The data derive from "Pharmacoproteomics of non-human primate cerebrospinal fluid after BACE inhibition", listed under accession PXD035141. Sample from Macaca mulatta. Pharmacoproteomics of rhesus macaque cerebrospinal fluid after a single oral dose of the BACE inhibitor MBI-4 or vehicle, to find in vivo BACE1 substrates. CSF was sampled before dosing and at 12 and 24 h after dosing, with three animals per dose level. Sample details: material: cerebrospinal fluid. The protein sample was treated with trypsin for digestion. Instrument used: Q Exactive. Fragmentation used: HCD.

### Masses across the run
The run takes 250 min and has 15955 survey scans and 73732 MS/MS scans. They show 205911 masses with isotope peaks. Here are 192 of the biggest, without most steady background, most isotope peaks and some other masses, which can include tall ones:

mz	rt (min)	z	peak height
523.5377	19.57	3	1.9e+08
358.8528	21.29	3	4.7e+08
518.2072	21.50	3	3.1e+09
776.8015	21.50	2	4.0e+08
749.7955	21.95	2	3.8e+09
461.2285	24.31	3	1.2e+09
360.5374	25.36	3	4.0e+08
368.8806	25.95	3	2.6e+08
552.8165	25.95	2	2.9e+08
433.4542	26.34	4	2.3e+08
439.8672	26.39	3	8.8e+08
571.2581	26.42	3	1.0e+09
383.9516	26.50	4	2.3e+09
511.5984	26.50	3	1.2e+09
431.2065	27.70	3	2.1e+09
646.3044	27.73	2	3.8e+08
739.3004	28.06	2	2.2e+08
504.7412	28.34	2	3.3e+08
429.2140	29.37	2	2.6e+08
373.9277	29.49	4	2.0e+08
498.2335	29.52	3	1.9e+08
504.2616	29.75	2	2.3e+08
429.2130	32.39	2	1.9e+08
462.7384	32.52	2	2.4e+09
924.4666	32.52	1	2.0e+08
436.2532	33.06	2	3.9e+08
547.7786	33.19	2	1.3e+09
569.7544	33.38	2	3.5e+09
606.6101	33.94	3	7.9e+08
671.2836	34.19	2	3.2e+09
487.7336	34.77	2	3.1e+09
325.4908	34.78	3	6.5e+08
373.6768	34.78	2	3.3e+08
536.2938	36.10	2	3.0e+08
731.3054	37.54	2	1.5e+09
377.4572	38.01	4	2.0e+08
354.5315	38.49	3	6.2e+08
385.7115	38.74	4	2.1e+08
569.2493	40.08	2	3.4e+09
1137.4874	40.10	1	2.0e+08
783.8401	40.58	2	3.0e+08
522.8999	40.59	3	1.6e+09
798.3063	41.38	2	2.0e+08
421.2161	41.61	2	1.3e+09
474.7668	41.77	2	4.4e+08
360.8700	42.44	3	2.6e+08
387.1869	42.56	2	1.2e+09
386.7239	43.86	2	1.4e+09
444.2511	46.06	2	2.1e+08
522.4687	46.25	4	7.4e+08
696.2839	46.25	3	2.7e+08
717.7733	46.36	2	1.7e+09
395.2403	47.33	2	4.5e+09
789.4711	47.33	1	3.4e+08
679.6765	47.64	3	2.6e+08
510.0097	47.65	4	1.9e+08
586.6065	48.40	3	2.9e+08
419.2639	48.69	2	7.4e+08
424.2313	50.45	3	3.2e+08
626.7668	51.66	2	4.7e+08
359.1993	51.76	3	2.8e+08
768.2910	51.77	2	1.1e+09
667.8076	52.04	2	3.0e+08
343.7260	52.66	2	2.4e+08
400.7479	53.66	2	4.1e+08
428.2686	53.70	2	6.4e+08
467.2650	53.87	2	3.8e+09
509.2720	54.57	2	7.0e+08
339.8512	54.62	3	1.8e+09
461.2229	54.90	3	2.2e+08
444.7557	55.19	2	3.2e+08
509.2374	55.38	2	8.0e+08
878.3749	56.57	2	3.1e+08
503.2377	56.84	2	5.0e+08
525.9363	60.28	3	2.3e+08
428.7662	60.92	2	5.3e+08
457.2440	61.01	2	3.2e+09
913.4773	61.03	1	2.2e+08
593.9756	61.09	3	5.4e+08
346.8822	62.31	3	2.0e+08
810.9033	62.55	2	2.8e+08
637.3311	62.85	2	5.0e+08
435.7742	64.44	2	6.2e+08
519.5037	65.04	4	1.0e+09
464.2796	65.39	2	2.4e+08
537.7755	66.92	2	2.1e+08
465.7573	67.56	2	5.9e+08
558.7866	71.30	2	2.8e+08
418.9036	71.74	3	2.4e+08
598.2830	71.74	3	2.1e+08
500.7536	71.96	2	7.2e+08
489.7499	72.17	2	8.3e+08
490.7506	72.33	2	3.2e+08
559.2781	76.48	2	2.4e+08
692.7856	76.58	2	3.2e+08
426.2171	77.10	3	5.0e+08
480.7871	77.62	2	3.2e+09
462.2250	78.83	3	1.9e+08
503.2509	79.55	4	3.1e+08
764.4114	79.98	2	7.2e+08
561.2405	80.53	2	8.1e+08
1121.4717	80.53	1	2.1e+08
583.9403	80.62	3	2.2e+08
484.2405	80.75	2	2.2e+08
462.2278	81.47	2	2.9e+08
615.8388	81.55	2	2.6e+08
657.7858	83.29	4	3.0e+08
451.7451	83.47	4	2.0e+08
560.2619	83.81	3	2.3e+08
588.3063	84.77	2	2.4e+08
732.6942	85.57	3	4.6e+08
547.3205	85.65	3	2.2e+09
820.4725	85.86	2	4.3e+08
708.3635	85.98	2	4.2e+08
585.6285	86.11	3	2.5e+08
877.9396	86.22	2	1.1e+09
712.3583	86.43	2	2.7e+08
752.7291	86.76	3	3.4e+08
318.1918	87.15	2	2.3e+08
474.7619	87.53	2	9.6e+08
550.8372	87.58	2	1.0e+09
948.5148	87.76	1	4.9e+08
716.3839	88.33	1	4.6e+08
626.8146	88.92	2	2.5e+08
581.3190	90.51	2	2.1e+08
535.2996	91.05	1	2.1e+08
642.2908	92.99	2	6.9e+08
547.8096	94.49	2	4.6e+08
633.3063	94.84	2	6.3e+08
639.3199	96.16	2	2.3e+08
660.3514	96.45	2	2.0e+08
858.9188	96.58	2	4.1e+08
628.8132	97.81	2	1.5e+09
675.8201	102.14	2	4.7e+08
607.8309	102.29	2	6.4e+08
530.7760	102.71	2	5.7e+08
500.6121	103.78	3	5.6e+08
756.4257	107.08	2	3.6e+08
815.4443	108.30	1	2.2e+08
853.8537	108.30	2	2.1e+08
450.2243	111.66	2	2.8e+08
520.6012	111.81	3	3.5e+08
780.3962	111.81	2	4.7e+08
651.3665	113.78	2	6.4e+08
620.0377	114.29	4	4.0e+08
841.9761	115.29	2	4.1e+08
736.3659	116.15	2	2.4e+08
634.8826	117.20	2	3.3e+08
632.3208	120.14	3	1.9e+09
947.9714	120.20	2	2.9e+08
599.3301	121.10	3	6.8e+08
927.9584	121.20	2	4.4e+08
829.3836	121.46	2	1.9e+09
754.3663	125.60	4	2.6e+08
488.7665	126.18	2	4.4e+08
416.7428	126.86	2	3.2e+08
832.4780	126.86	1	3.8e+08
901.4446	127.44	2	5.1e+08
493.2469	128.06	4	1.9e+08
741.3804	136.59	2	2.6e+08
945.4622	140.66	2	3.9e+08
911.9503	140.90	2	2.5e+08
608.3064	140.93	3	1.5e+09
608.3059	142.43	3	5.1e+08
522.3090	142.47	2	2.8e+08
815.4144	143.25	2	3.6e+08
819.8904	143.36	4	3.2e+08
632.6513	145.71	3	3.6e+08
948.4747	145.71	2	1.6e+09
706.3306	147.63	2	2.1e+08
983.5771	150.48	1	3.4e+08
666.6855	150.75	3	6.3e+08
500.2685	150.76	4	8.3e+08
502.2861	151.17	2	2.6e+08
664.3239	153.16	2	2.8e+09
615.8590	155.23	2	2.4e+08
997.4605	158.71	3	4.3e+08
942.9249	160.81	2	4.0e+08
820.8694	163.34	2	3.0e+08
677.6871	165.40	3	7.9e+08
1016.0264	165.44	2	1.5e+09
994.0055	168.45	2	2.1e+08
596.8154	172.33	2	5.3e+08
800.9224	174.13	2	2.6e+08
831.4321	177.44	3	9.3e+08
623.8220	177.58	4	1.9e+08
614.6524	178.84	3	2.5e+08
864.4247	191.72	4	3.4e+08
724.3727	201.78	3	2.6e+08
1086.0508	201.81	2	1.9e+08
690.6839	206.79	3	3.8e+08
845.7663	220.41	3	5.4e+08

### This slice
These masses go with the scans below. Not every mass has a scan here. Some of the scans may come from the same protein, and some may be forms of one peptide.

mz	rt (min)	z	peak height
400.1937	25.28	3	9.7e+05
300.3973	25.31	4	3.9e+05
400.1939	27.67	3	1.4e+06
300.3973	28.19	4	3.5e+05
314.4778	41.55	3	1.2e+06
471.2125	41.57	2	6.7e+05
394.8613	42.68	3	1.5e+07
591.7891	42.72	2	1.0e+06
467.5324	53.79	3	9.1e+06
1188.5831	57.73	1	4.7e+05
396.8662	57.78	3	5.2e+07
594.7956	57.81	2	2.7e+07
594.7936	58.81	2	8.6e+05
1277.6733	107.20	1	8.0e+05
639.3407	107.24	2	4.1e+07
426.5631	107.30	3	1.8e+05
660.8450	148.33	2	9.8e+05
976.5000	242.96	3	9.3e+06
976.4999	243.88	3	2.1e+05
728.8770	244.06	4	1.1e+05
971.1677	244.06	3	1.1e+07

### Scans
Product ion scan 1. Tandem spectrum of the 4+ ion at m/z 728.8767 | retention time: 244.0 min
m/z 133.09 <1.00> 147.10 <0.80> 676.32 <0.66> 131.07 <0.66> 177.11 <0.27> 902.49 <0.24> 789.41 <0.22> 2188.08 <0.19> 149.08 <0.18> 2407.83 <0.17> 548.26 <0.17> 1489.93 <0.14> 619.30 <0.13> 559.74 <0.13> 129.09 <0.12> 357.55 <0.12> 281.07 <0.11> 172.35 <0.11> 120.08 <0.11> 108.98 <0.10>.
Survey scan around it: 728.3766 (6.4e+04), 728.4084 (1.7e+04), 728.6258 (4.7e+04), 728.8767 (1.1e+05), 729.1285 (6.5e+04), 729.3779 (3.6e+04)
Interpretation: AETN(deam)MAFSPFSIASLLTQVLLGAGENTK at M+1, unlikely, 30%; AETNMAFSPFSIASLLTQVLLGAGENTK at M+2, unlikely, 20%; AETNMAFSPFSIASLLTQ(deam)VLLGAGENTK at M+1, unlikely, 10%
From: Plasma protease C1 inhibitor (SERPING1, F7F4G6), if the peptide is right
Ion assignments under the best match: y5 = 548.26, y6 = 619.30, y7 = 676.32, y8 = 789.41, y9 = 902.49, imm. F = 120.08

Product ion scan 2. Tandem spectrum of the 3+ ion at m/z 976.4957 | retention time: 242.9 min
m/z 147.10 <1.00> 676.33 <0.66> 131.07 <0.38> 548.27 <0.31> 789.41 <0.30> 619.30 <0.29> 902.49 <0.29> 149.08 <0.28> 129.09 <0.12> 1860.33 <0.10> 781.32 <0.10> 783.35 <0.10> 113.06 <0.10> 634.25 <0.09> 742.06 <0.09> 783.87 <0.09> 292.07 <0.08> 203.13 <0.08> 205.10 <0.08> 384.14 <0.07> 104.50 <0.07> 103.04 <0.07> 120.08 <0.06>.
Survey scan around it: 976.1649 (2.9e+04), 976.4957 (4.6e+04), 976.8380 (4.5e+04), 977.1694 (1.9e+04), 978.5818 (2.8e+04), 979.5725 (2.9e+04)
Interpretation: AETNM(ox)AFSPFSIASLLTQ(deam)VLLGAGENTK, possible, 60%; AETNM(ox)AFSPFSIASLLTQVLLGAGENTK at M+1, unlikely, 30%
From: Plasma protease C1 inhibitor (SERPING1, F7F4G6)
Ion assignments under the best match: y5 = 548.27, y6 = 619.30, y7 = 676.33, y8 = 789.41, y9 = 902.49, b6 = 634.25, b7 = 781.32, imm. F = 120.08

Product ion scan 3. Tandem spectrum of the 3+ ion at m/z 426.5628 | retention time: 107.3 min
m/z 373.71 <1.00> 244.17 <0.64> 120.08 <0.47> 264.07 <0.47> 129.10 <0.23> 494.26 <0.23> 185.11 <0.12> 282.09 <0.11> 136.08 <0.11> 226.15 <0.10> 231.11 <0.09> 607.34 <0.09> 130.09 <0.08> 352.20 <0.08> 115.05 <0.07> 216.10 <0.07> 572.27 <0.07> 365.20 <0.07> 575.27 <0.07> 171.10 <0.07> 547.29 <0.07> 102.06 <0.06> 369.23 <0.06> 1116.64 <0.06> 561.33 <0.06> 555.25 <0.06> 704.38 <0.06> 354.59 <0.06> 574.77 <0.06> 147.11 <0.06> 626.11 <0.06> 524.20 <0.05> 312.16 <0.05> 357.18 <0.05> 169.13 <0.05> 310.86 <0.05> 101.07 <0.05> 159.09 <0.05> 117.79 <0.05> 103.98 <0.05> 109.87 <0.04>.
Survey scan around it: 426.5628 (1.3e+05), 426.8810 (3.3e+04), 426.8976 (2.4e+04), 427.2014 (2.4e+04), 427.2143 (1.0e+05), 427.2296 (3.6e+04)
Interpretation: TNLENVLSYPK, confident, 99%
From: Plasma protease C1 inhibitor (SERPING1, F7F4G6)
Ion assignments: y1 = 147.11, y2 = 244.17, y4 = 494.26, y5 = 607.34, b2 = 216.10, b5 = 572.27, y1-H2O = 129.10, y1-NH3 = 130.09, y2-H2O = 226.15, b3-NH3 = 312.16, internal-NLE = 357.18, imm. E = 102.06, imm. Y = 136.08

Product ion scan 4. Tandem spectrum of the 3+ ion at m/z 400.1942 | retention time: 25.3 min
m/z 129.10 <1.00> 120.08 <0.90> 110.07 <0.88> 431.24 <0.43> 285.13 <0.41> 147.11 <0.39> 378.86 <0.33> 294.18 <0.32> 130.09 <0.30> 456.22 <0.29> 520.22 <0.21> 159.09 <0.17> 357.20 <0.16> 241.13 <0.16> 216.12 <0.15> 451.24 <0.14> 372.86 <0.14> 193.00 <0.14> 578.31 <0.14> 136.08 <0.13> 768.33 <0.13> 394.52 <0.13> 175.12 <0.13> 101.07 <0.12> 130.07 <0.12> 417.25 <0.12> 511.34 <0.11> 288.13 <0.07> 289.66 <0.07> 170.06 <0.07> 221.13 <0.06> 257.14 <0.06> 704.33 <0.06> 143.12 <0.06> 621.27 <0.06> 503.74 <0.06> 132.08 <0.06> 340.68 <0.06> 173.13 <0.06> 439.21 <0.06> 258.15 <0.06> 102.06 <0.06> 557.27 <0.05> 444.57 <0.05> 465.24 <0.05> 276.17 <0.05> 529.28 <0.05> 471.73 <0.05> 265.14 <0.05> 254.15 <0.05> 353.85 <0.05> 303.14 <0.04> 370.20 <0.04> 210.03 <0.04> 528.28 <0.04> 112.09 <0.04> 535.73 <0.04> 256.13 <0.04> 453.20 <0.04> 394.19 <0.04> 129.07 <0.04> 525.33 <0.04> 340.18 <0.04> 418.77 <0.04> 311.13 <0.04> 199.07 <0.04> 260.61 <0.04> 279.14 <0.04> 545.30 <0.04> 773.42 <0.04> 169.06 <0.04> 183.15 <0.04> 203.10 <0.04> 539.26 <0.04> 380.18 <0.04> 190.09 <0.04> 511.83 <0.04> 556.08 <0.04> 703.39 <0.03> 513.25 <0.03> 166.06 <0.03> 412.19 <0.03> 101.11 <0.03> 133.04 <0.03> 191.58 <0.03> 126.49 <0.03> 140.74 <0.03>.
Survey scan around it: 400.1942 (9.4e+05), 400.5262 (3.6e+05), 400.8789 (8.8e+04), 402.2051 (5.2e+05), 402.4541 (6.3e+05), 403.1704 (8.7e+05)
Interpretation: TRM(ox)DTFHFK, confident, 99%
From: Plasma protease C1 inhibitor (SERPING1, F7F4G6)
Ion assignments: y1 = 147.11, y2 = 294.18, y3 = 431.24, y3 2+ = 216.12, y4 = 578.31, y4 2+ = 289.66, y5 2+ = 340.18, b3 2+ = 203.10, b4 = 520.22, b4 2+ = 260.61, b5 = 621.27, b5 2+ = 311.13, b6 = 768.33, b7 2+ = 453.20, y1-H2O = 129.10, y1-NH3 = 130.09, y2-H2O = 276.17, b2-NH3 = 241.13, b4-CH4SO = 456.22, b5-CH4SO = 557.27, b6-CH4SO = 704.33, precursor-CH4SO 3+ = 378.86, precursor-H2O 3+ = 394.19, precursor-NH3 3+ = 394.52, internal-FH-CO = 257.14, internal-FH = 285.13, imm. K = 101.11, imm. H = 110.07, imm. R-NH3 = 112.09, imm. F = 120.08

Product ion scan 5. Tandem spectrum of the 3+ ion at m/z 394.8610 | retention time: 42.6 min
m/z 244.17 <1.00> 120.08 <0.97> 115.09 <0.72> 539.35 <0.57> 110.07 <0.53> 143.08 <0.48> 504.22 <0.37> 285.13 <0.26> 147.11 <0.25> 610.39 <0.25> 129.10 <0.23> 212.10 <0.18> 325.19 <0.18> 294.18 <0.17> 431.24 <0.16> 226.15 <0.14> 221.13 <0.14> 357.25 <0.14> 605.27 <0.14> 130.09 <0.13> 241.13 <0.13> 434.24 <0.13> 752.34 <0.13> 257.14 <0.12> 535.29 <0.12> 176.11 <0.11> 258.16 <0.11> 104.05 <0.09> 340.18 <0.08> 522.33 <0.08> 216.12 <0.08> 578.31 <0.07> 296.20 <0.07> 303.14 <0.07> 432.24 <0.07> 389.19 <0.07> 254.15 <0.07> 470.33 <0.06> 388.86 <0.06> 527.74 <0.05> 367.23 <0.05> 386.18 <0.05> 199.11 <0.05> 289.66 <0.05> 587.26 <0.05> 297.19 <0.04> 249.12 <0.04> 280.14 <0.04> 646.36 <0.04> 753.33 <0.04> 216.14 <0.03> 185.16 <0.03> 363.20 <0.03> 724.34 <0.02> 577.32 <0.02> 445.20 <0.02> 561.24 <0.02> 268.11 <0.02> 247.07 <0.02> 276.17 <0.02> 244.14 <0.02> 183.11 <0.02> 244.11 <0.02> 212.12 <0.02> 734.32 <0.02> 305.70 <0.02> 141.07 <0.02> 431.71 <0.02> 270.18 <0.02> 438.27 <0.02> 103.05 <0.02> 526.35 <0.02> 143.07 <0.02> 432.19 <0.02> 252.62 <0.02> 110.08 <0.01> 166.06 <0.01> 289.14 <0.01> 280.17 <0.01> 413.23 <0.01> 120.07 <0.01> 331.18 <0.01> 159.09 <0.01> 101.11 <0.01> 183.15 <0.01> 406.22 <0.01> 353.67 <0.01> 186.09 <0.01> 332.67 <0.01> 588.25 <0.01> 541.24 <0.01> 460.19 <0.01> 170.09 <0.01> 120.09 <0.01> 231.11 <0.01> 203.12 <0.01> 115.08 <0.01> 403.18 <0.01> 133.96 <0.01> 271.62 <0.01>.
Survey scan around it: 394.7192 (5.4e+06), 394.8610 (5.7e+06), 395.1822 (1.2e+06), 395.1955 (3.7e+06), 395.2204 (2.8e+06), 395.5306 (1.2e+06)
Compared with scan 4, this peptide measures about 16.00 Da lighter. Recurring here: scan 4's y1, y2, y3, y3 2+, y4, y4 2+ and y5 2+. Shifted by that mass, divided by the ion's charge: scan 4's b4 to 504.22, b4 2+ to 252.62, b5 to 605.27, b5 2+ to 303.14, b6 to 752.34.
Interpretation: TRMDTFHFK, confident, 99%
From: Plasma protease C1 inhibitor (SERPING1, F7F4G6)
Ion assignments: y1 = 147.11, y2 = 294.18, y3 = 431.24, y3 2+ = 216.12, y4 = 578.31, y4 2+ = 289.66, y5 2+ = 340.18, b2 = 258.16, b3 = 389.19, b4 = 504.22, b4 2+ = 252.62, b5 = 605.27, b5 2+ = 303.14, b6 = 752.34, b7 2+ = 445.20, y1-H2O = 129.10, y1-NH3 = 130.09, y2-H2O = 276.17, y3-H2O = 413.23, y5-H2O 2+ = 331.18, b2-NH3 = 241.13, b5-H2O = 587.26, b5-NH3 = 588.25, b6-H2O = 734.32, precursor-H2O 3+ = 388.86, internal-TFH = 386.18, internal-RMD = 403.18, imm. K = 101.11, imm. M = 104.05, imm. H = 110.07, imm. F = 120.08

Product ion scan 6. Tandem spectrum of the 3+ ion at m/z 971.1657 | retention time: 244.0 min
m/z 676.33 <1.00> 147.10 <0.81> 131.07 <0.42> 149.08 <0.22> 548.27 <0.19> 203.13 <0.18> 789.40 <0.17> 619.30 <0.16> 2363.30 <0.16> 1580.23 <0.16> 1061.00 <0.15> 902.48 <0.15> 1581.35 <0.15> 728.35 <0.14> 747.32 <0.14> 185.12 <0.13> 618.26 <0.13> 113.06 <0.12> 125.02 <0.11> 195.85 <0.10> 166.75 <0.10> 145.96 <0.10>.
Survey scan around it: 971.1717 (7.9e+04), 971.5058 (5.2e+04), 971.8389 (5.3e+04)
Interpretation: AETNMAFSPFSIASLLTQVLLGAGENTK at M+1, possible, 40%; AETNMAFSPFSIASLLTQ(deam)VLLGAGENTK, unlikely, 10%; AETN(deam)MAFSPFSIASLLTQVLLGAGENTK, unlikely, 5%
From: Plasma protease C1 inhibitor (SERPING1, F7F4G6), if the peptide is right
Ion assignments under the best match: y5 = 548.27, y6 = 619.30, y7 = 676.33, y8 = 789.40, y9 = 902.48, b6 = 618.26, b7-H2O = 747.32

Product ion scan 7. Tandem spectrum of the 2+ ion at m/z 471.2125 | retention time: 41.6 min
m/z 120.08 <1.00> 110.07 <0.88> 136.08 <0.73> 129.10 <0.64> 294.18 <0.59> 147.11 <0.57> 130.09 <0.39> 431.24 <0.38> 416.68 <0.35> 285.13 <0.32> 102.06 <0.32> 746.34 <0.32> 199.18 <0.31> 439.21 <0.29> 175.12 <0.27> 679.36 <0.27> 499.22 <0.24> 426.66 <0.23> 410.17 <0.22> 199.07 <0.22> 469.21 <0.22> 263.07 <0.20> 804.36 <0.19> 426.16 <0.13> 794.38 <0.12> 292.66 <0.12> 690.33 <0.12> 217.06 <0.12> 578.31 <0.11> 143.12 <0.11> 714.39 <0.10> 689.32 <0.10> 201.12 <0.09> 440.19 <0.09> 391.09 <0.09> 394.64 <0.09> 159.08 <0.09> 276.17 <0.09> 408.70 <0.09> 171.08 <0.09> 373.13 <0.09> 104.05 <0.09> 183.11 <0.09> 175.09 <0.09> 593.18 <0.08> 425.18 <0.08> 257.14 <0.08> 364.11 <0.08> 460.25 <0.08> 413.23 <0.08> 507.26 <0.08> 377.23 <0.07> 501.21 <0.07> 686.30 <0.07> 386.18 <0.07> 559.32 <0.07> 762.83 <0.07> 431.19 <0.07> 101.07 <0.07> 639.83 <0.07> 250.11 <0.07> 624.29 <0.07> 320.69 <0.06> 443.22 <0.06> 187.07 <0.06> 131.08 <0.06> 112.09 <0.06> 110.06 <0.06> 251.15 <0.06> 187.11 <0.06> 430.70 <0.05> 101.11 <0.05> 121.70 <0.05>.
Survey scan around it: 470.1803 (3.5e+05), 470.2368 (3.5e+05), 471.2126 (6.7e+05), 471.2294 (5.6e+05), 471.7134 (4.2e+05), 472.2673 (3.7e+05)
Compared with scan 4, the neutral mass is about 257.15 Da lighter. The peaks in common include scan 4's y1, y2, y3 and y4. Moved by the same mass: scan 4's b4 to 263.07 (b2 here), b5 to 364.11 (b3 here).
Interpretation: M(ox)DTFHFK, confident, 99%
From: Plasma protease C1 inhibitor (SERPING1, F7F4G6)
Ion assignments: y1 = 147.11, y2 = 294.18, y3 = 431.24, y4 = 578.31, y5 = 679.36, y6 = 794.38, b2 = 263.07, b3 = 364.11, y1-H2O = 129.10, y1-NH3 = 130.09, y2-H2O = 276.17, y3-H2O = 413.23, b2-CH4SO = 199.07, precursor-CH4SO 2+ = 439.21, internal-TFH = 386.18, imm. K = 101.11, imm. M = 104.05, imm. H = 110.07, imm. F = 120.08

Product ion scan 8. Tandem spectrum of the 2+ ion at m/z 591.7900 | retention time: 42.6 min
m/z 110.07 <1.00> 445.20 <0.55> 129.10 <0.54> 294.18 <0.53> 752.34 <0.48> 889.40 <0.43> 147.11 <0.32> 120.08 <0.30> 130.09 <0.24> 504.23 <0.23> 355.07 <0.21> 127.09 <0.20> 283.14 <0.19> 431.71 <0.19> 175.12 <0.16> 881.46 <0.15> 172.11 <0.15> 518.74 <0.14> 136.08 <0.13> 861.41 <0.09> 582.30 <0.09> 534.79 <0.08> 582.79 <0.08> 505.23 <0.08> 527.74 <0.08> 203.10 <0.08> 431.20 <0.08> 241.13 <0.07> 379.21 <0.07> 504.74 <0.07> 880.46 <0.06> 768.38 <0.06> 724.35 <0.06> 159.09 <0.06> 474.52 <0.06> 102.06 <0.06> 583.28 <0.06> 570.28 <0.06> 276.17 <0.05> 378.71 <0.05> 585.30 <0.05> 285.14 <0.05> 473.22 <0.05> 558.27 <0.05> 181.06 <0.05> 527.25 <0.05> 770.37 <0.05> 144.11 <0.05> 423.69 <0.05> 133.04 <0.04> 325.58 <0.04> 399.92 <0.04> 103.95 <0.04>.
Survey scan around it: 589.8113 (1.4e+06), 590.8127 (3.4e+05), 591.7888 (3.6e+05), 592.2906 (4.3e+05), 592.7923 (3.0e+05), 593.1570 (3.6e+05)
Same neutral mass as scan 5, in a different charge state and at about the same time. The peaks in common include that scan's b4, b6, b7 2+, y1 and y2.
Interpretation: TRMDTFHFK, probable, 90%
From: Plasma protease C1 inhibitor (SERPING1, F7F4G6)
Ion assignments: y1 = 147.11, y2 = 294.18, b4 = 504.23, b6 = 752.34, b7 = 889.40, b7 2+ = 445.20, b8 2+ = 518.74, y1-H2O = 129.10, y1-NH3 = 130.09, y2-H2O = 276.17, b2-NH3 = 241.13, a6 = 724.35, a7 = 861.41, precursor-H2O 2+ = 582.79, precursor-NH3 2+ = 583.28, imm. H = 110.07, imm. F = 120.08

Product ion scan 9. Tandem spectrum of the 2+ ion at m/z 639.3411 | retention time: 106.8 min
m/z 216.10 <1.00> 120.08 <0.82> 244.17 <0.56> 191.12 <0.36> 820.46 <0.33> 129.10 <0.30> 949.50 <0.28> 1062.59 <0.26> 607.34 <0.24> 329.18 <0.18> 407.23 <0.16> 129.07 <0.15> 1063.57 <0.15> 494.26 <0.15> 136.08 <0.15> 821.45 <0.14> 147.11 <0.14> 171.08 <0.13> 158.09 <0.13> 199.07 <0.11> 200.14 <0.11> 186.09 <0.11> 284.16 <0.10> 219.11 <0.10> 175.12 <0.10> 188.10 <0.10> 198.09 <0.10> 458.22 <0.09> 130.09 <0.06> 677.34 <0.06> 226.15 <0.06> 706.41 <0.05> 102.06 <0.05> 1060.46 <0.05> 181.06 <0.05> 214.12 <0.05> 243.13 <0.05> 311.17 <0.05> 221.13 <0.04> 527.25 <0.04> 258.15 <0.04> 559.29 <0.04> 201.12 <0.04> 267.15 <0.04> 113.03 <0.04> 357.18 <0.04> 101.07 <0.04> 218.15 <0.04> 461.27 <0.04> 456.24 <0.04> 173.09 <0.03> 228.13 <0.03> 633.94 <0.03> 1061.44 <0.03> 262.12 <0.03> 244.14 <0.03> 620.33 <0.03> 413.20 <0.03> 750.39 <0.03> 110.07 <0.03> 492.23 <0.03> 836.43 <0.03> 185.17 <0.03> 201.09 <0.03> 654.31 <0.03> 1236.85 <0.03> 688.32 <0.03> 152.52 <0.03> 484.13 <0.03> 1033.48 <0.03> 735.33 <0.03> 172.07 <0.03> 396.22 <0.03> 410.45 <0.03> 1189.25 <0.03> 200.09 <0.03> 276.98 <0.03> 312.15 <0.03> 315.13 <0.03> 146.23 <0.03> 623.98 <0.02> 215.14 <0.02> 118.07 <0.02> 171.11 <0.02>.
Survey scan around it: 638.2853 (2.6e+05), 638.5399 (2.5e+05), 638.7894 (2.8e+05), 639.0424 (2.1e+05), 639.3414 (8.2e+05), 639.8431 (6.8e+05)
Same neutral mass as scan 3, at another charge. Shared peaks include that scan's b2, y1, y2, y4 and y5.
Interpretation: TNLENVLSYPK, confident, 99%
From: Plasma protease C1 inhibitor (SERPING1, F7F4G6)
Ion assignments: y1 = 147.11, y2 = 244.17, y3 = 407.23, y4 = 494.26, y5 = 607.34, y6 = 706.41, y7 = 820.46, y8 = 949.50, y9 = 1062.59, b2 = 216.10, b3 = 329.18, b4 = 458.22, y1-H2O = 129.10, y1-NH3 = 130.09, y2-H2O = 226.15, b2-H2O = 198.09, b2-NH3 = 199.07, b3-H2O = 311.17, b3-NH3 = 312.15, b6-NH3 = 654.31, a2 = 188.10, internal-NL-CO = 200.14, internal-LS = 201.12, internal-NV = 214.12, internal-LE-CO = 215.14, internal-NL = 228.13, internal-LE = 243.13, internal-NLE = 357.18, internal-LENV = 456.24, imm. E = 102.06, imm. Y = 136.08

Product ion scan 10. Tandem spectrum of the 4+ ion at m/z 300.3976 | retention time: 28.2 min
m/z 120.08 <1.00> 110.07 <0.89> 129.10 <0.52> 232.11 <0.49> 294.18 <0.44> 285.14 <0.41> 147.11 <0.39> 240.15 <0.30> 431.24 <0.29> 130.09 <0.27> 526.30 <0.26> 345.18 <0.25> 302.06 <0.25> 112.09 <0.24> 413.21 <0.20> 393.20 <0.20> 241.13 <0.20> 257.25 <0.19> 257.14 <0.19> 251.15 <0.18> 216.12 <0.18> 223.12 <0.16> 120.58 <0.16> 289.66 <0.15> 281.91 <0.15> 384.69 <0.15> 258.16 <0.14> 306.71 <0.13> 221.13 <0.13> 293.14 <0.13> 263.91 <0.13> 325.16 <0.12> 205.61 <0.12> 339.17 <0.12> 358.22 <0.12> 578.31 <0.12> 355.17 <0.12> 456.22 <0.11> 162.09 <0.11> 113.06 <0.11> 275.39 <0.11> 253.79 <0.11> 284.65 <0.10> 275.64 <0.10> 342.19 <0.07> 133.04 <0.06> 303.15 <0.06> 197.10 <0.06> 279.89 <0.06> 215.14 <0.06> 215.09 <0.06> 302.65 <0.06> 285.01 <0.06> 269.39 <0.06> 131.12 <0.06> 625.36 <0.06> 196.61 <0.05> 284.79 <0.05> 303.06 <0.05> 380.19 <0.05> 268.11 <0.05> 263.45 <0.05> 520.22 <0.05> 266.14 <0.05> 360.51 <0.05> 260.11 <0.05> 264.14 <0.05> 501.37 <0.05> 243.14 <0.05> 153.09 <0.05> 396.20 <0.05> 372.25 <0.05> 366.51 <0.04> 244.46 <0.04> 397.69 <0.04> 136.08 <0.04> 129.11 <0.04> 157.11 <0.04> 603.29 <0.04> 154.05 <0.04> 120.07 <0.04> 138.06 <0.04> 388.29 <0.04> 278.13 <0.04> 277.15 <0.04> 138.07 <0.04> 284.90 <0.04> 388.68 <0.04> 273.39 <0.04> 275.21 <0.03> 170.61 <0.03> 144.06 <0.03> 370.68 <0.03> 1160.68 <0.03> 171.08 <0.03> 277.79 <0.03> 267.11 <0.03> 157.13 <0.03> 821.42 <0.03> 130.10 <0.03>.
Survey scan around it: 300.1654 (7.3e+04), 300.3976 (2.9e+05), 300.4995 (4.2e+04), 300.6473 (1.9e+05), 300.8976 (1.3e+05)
Same neutral mass as scan 4, at another charge, but 3 min later. The peaks in common include that scan's b4, y1, y2, y3, y3 2+, y4 and y4 2+.
Interpretation: TRM(ox)DTFHFK, confident, 99%
From: Plasma protease C1 inhibitor (SERPING1, F7F4G6)
Ion assignments: y1 = 147.11, y2 = 294.18, y3 = 431.24, y3 2+ = 216.12, y4 = 578.31, y4 2+ = 289.66, y6 2+ = 397.69, y8 3+ = 366.51, b2 = 258.16, b4 = 520.22, y1-H2O = 129.10, y1-NH3 = 130.09, y2-NH3 = 277.15, b2-H2O = 240.15, b2-NH3 = 241.13, b2-H2O 2+ = 120.58, b4-CH4SO = 456.22, imm. H = 110.07, imm. R-NH3 = 112.09, imm. F = 120.08, imm. R = 129.11

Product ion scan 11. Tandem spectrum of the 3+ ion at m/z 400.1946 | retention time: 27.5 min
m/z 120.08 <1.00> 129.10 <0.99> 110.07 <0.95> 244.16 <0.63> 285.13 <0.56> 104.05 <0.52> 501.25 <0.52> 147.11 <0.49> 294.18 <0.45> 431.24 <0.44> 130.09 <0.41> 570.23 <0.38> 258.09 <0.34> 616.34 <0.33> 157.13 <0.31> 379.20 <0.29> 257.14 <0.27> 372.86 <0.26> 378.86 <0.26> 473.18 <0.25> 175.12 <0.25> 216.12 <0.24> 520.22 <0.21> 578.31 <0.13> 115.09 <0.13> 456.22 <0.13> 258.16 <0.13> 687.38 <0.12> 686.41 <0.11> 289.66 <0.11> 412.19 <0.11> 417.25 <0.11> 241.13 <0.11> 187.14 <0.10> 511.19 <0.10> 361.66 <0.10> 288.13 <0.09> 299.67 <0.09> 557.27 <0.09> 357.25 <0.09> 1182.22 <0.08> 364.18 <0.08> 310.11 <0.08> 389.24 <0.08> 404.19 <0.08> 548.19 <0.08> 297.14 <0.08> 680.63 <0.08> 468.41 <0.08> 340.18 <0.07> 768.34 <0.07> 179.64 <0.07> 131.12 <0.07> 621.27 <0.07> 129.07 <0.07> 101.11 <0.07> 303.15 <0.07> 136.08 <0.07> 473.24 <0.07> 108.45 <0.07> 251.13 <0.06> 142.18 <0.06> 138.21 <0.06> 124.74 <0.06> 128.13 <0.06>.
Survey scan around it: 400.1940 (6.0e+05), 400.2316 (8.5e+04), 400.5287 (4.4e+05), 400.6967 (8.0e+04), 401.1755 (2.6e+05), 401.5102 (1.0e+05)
The same neutral mass as scan 10, in a different charge state. Recurring here: scan 10's b2, b4, y1, y2, y3, y3 2+, y4 and y4 2+.
Interpretation: TRM(ox)DTFHFK, confident, 99%
From: Plasma protease C1 inhibitor (SERPING1, F7F4G6)
Ion assignments: y1 = 147.11, y2 = 294.18, y3 = 431.24, y3 2+ = 216.12, y4 = 578.31, y4 2+ = 289.66, y5 2+ = 340.18, b2 = 258.16, b4 = 520.22, b5 = 621.27, b6 = 768.34, y1-H2O = 129.10, y1-NH3 = 130.09, b2-NH3 = 241.13, b4-CH4SO = 456.22, b5-CH4SO = 557.27, precursor-CH4SO 3+ = 378.86, imm. K = 101.11, imm. M = 104.05, imm. H = 110.07, imm. F = 120.08, precursor-CH4SO 3+ M+1 = 379.20
Probably co-isolated: YHGDPMPC(cam)PK [z=3] - y2 = 244.16, y3 = 404.19, b4 = 473.18, y4 = 501.25, b5 = 570.23

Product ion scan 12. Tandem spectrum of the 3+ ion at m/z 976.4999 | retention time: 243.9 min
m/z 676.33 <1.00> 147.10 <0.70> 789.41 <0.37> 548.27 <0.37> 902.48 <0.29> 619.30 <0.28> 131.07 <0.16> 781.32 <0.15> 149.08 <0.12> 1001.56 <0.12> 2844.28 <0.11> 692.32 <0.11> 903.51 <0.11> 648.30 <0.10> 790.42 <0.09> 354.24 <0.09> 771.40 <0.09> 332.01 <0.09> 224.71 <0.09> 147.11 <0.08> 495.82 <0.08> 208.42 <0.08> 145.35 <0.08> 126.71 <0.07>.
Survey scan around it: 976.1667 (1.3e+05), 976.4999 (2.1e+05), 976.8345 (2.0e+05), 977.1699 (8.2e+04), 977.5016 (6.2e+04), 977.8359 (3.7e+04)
Interpretation: AETNM(ox)AFSPFSIASLLTQVLLGAGENTK at M+1, probable, 90%
From: Plasma protease C1 inhibitor (SERPING1, F7F4G6)
Ion assignments: y1 = 147.11, y5 = 548.27, y6 = 619.30, y7 = 676.33, y8 = 789.41, y9 = 902.48, y10 = 1001.56, b7 = 781.32, y8-H2O = 771.40

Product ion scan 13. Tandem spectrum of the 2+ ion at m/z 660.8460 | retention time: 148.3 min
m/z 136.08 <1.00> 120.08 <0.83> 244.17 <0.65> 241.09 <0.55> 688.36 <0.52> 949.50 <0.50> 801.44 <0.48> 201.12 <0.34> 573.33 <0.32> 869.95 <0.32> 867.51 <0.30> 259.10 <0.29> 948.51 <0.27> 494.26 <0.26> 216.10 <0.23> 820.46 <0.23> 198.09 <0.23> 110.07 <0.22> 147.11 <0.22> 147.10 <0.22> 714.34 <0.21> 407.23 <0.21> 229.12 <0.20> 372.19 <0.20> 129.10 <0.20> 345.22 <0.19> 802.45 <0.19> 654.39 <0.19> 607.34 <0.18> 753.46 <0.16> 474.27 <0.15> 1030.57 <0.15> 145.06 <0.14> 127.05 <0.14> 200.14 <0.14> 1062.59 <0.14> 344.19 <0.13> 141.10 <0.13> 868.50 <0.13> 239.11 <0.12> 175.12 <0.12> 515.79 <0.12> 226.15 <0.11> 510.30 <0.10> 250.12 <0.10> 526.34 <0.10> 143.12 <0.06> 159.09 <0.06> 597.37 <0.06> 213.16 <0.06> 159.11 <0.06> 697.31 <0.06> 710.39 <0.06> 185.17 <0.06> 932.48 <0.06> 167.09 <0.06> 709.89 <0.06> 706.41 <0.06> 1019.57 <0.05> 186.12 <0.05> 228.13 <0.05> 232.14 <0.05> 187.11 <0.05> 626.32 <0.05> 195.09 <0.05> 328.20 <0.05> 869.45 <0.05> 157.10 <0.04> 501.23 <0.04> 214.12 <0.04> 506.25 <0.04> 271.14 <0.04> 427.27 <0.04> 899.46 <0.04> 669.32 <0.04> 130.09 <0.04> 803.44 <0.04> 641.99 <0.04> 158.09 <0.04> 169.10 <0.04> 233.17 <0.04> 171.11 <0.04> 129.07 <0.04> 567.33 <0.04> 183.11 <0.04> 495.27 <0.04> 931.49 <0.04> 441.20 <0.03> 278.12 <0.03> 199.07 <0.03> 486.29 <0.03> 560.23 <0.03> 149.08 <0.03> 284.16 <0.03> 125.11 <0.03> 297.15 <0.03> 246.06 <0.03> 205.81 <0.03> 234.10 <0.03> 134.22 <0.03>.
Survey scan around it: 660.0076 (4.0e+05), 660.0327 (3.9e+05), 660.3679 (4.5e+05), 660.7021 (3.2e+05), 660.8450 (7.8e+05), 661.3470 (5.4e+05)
Against scan 9, this peptide measures about 43.01 Da heavier. Recurring here: scan 9's y2, y3, y4, y5, y6, y7, y8 and y9. Shifted by that mass: that scan's b2 to 259.10, b3 to 372.19, b4 to 501.23.
Interpretation: (carb)-TNLENVLSYPK, probable, 90%
From: Plasma protease C1 inhibitor (SERPING1, F7F4G6)
Ion assignments: y1 = 147.11, y2 = 244.17, y3 = 407.23, y4 = 494.26, y5 = 607.34, y6 = 706.41, y7 = 820.46, y8 = 949.50, y9 = 1062.59, b1 = 145.06, b2 = 259.10, b3 = 372.19, b4 = 501.23, b6 = 714.34, y1-H2O = 129.10, y1-NH3 = 130.09, y2-H2O = 226.15, y7-H2O = 802.45, y7-NH3 = 803.44, y8-H2O = 931.49, b2-H2O = 241.09, b6-NH3 = 697.31, a3 = 344.19, imm. Y = 136.08

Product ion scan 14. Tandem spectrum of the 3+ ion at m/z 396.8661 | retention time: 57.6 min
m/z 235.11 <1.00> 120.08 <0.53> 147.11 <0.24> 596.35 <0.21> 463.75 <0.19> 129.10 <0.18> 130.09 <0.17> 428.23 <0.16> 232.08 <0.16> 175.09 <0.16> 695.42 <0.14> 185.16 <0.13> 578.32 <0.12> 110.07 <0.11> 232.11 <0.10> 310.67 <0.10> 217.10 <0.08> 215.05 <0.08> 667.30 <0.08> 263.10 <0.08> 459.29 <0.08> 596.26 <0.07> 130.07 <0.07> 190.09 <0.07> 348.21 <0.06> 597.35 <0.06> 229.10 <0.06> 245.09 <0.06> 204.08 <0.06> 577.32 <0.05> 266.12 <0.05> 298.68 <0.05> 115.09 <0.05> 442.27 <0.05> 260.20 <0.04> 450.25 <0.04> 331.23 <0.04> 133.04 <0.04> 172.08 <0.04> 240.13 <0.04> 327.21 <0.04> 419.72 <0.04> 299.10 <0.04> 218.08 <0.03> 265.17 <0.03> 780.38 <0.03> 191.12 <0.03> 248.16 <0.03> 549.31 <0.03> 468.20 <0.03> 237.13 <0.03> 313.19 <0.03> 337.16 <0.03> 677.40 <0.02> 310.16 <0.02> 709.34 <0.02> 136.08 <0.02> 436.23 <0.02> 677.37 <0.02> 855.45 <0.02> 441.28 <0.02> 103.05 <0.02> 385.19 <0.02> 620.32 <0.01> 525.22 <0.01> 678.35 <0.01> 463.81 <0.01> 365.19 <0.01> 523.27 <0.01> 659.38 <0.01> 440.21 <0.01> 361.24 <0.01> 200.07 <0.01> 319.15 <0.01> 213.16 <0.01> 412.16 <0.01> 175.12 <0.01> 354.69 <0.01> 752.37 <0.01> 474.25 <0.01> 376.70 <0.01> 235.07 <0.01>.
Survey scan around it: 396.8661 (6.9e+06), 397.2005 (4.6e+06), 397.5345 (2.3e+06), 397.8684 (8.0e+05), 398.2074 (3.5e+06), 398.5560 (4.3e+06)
Interpretation: DFAC(cam)VHQALK, confident, 99%
From: Plasma protease C1 inhibitor (SERPING1, F7F4G6)
Ion assignments: y1 = 147.11, y2 = 260.20, y3 = 331.23, y4 = 459.29, y5 = 596.35, y5 2+ = 298.68, y6 = 695.42, y6 2+ = 348.21, y7 = 855.45, y7 2+ = 428.23, y8 2+ = 463.75, b2 = 263.10, y1-H2O = 129.10, y1-NH3 = 130.09, y4-H2O = 441.28, y4-NH3 = 442.27, y7-NH3 2+ = 419.72, b2-H2O = 245.09, a2 = 235.11, internal-AC(cam)-CO = 204.08, internal-AC(cam) = 232.08, internal-VH = 237.13, internal-HQ = 266.12, internal-QAL = 313.19, internal-HQA = 337.16, internal-VHQ = 365.19, internal-VHQA = 436.23, internal-HQAL = 450.25, internal-AC(cam)VH = 468.20, internal-C(cam)VHQ = 525.22, imm. H = 110.07, imm. F = 120.08, imm. C(cam) = 133.04

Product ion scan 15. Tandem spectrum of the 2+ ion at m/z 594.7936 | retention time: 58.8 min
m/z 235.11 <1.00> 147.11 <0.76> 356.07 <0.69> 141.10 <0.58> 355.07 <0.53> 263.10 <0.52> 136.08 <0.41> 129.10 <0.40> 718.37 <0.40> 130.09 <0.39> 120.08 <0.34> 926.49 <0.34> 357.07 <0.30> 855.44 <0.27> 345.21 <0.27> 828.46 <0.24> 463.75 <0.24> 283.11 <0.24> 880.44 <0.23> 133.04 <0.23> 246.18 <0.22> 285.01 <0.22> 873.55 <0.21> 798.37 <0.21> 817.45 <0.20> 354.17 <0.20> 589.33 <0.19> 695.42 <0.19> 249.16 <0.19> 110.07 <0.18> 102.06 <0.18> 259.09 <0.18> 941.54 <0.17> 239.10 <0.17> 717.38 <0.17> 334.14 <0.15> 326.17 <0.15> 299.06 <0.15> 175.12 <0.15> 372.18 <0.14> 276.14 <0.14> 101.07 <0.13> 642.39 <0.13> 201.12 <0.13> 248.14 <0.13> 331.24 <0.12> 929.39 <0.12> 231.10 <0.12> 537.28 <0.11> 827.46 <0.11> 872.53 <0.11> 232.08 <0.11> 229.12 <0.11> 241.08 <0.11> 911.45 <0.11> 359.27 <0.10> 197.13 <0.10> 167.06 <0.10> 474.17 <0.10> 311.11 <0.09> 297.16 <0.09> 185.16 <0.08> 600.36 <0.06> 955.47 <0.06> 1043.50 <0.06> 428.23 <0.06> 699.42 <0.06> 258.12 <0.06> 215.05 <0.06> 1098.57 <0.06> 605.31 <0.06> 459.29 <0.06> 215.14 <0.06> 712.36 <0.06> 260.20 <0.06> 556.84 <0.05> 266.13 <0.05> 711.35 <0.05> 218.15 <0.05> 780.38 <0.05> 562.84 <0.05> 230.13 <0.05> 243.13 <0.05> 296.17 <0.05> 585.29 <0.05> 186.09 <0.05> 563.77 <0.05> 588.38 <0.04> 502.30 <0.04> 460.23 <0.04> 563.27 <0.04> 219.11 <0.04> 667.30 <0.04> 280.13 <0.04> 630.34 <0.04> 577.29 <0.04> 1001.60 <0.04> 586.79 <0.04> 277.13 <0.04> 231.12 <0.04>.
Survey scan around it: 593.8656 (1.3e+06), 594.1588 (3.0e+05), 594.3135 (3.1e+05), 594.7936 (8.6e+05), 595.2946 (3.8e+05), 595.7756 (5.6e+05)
Same neutral mass as scan 14, in a different charge state. Recurring here: scan 14's y1, y2, y3, y4, y6, y7, y7 2+ and y8 2+.
Interpretation: DFAC(cam)VHQALK, confident, 99%
From: Plasma protease C1 inhibitor (SERPING1, F7F4G6)
Ion assignments: y1 = 147.11, y2 = 260.20, y3 = 331.24, y4 = 459.29, y6 = 695.42, y7 = 855.44, y7 2+ = 428.23, y8 = 926.49, y8 2+ = 463.75, y9 2+ = 537.28, b2 = 263.10, b3 = 334.14, b8 = 929.39, y1-H2O = 129.10, y1-NH3 = 130.09, a2 = 235.11, imm. Q = 101.07, imm. H = 110.07, imm. F = 120.08, imm. C(cam) = 133.04

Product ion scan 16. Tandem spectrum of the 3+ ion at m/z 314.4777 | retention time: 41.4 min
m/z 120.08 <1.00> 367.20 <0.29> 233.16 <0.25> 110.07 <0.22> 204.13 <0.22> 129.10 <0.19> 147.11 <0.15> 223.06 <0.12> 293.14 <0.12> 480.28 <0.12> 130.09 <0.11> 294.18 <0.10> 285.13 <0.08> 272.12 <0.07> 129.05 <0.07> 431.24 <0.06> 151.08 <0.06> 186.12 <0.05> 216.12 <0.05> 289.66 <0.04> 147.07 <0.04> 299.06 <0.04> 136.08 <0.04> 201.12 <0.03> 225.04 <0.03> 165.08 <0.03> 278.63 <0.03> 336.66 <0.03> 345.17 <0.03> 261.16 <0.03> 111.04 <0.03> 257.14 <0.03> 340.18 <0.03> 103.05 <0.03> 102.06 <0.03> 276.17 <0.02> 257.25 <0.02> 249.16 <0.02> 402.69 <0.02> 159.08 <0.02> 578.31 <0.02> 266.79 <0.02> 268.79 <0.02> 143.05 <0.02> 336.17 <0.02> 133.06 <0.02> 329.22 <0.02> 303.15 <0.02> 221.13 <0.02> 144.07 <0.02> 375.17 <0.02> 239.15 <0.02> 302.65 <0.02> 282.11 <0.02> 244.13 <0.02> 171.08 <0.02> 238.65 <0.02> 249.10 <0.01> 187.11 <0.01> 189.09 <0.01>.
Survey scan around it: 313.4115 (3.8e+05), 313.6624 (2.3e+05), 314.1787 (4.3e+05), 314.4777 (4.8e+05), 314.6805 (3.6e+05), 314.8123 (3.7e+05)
Same neutral mass as scan 7, in a different charge state and at about the same time. Recurring here: scan 7's y1, y2, y3 and y4.
Interpretation: M(ox)DTFHFK, confident, 99%
From: Plasma protease C1 inhibitor (SERPING1, F7F4G6)
Ion assignments: y1 = 147.11, y2 = 294.18, y3 = 431.24, y3 2+ = 216.12, y4 = 578.31, y4 2+ = 289.66, y5 2+ = 340.18, y1-H2O = 129.10, y1-NH3 = 130.09, y2-H2O = 276.17, precursor-CH4SO 3+ = 293.14, internal-FH-CO = 257.14, internal-FH = 285.13, imm. H = 110.07, imm. F = 120.08

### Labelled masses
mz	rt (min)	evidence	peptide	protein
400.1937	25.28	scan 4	TRM(ox)DTFHFK	SERPING1
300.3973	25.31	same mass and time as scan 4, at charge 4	TRM(ox)DTFHFK	SERPING1
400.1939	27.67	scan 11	TRM(ox)DTFHFK	SERPING1
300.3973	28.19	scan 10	TRM(ox)DTFHFK	SERPING1
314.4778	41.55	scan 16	M(ox)DTFHFK	SERPING1
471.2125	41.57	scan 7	M(ox)DTFHFK	SERPING1
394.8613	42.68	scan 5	TRMDTFHFK	SERPING1
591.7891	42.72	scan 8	TRMDTFHFK	SERPING1
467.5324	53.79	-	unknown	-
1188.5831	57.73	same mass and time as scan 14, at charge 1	DFAC(cam)VHQALK	SERPING1
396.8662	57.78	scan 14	DFAC(cam)VHQALK	SERPING1
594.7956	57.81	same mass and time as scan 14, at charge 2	DFAC(cam)VHQALK	SERPING1
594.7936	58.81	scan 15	DFAC(cam)VHQALK	SERPING1
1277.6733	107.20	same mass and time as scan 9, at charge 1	TNLENVLSYPK	SERPING1
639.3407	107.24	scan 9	TNLENVLSYPK	SERPING1
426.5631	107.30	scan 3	TNLENVLSYPK	SERPING1
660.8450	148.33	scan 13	(carb)-TNLENVLSYPK	SERPING1
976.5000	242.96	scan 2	AETNM(ox)AFSPFSIASLLTQ(deam)VLLGAGENTK (uncertain)	SERPING1
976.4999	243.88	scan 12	AETNM(ox)AFSPFSIASLLTQVLLGAGENTK at M+1	SERPING1
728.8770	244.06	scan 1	AETN(deam)MAFSPFSIASLLTQVLLGAGENTK at M+1 (only a guess)	SERPING1, if the peptide is right
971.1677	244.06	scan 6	AETNMAFSPFSIASLLTQVLLGAGENTK at M+1 (only a guess)	SERPING1, if the peptide is right

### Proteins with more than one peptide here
- Scans 2, 3, 4, 5, 7, 8, 9, 10, 11, 12, 13, 14, 15 and 16: 5 peptides of Plasma protease C1 inhibitor (SERPING1, F7F4G6). These scans cover residues 290-338 and 435-443 of its 627 residues. Scans 1 and 6 may belong here too.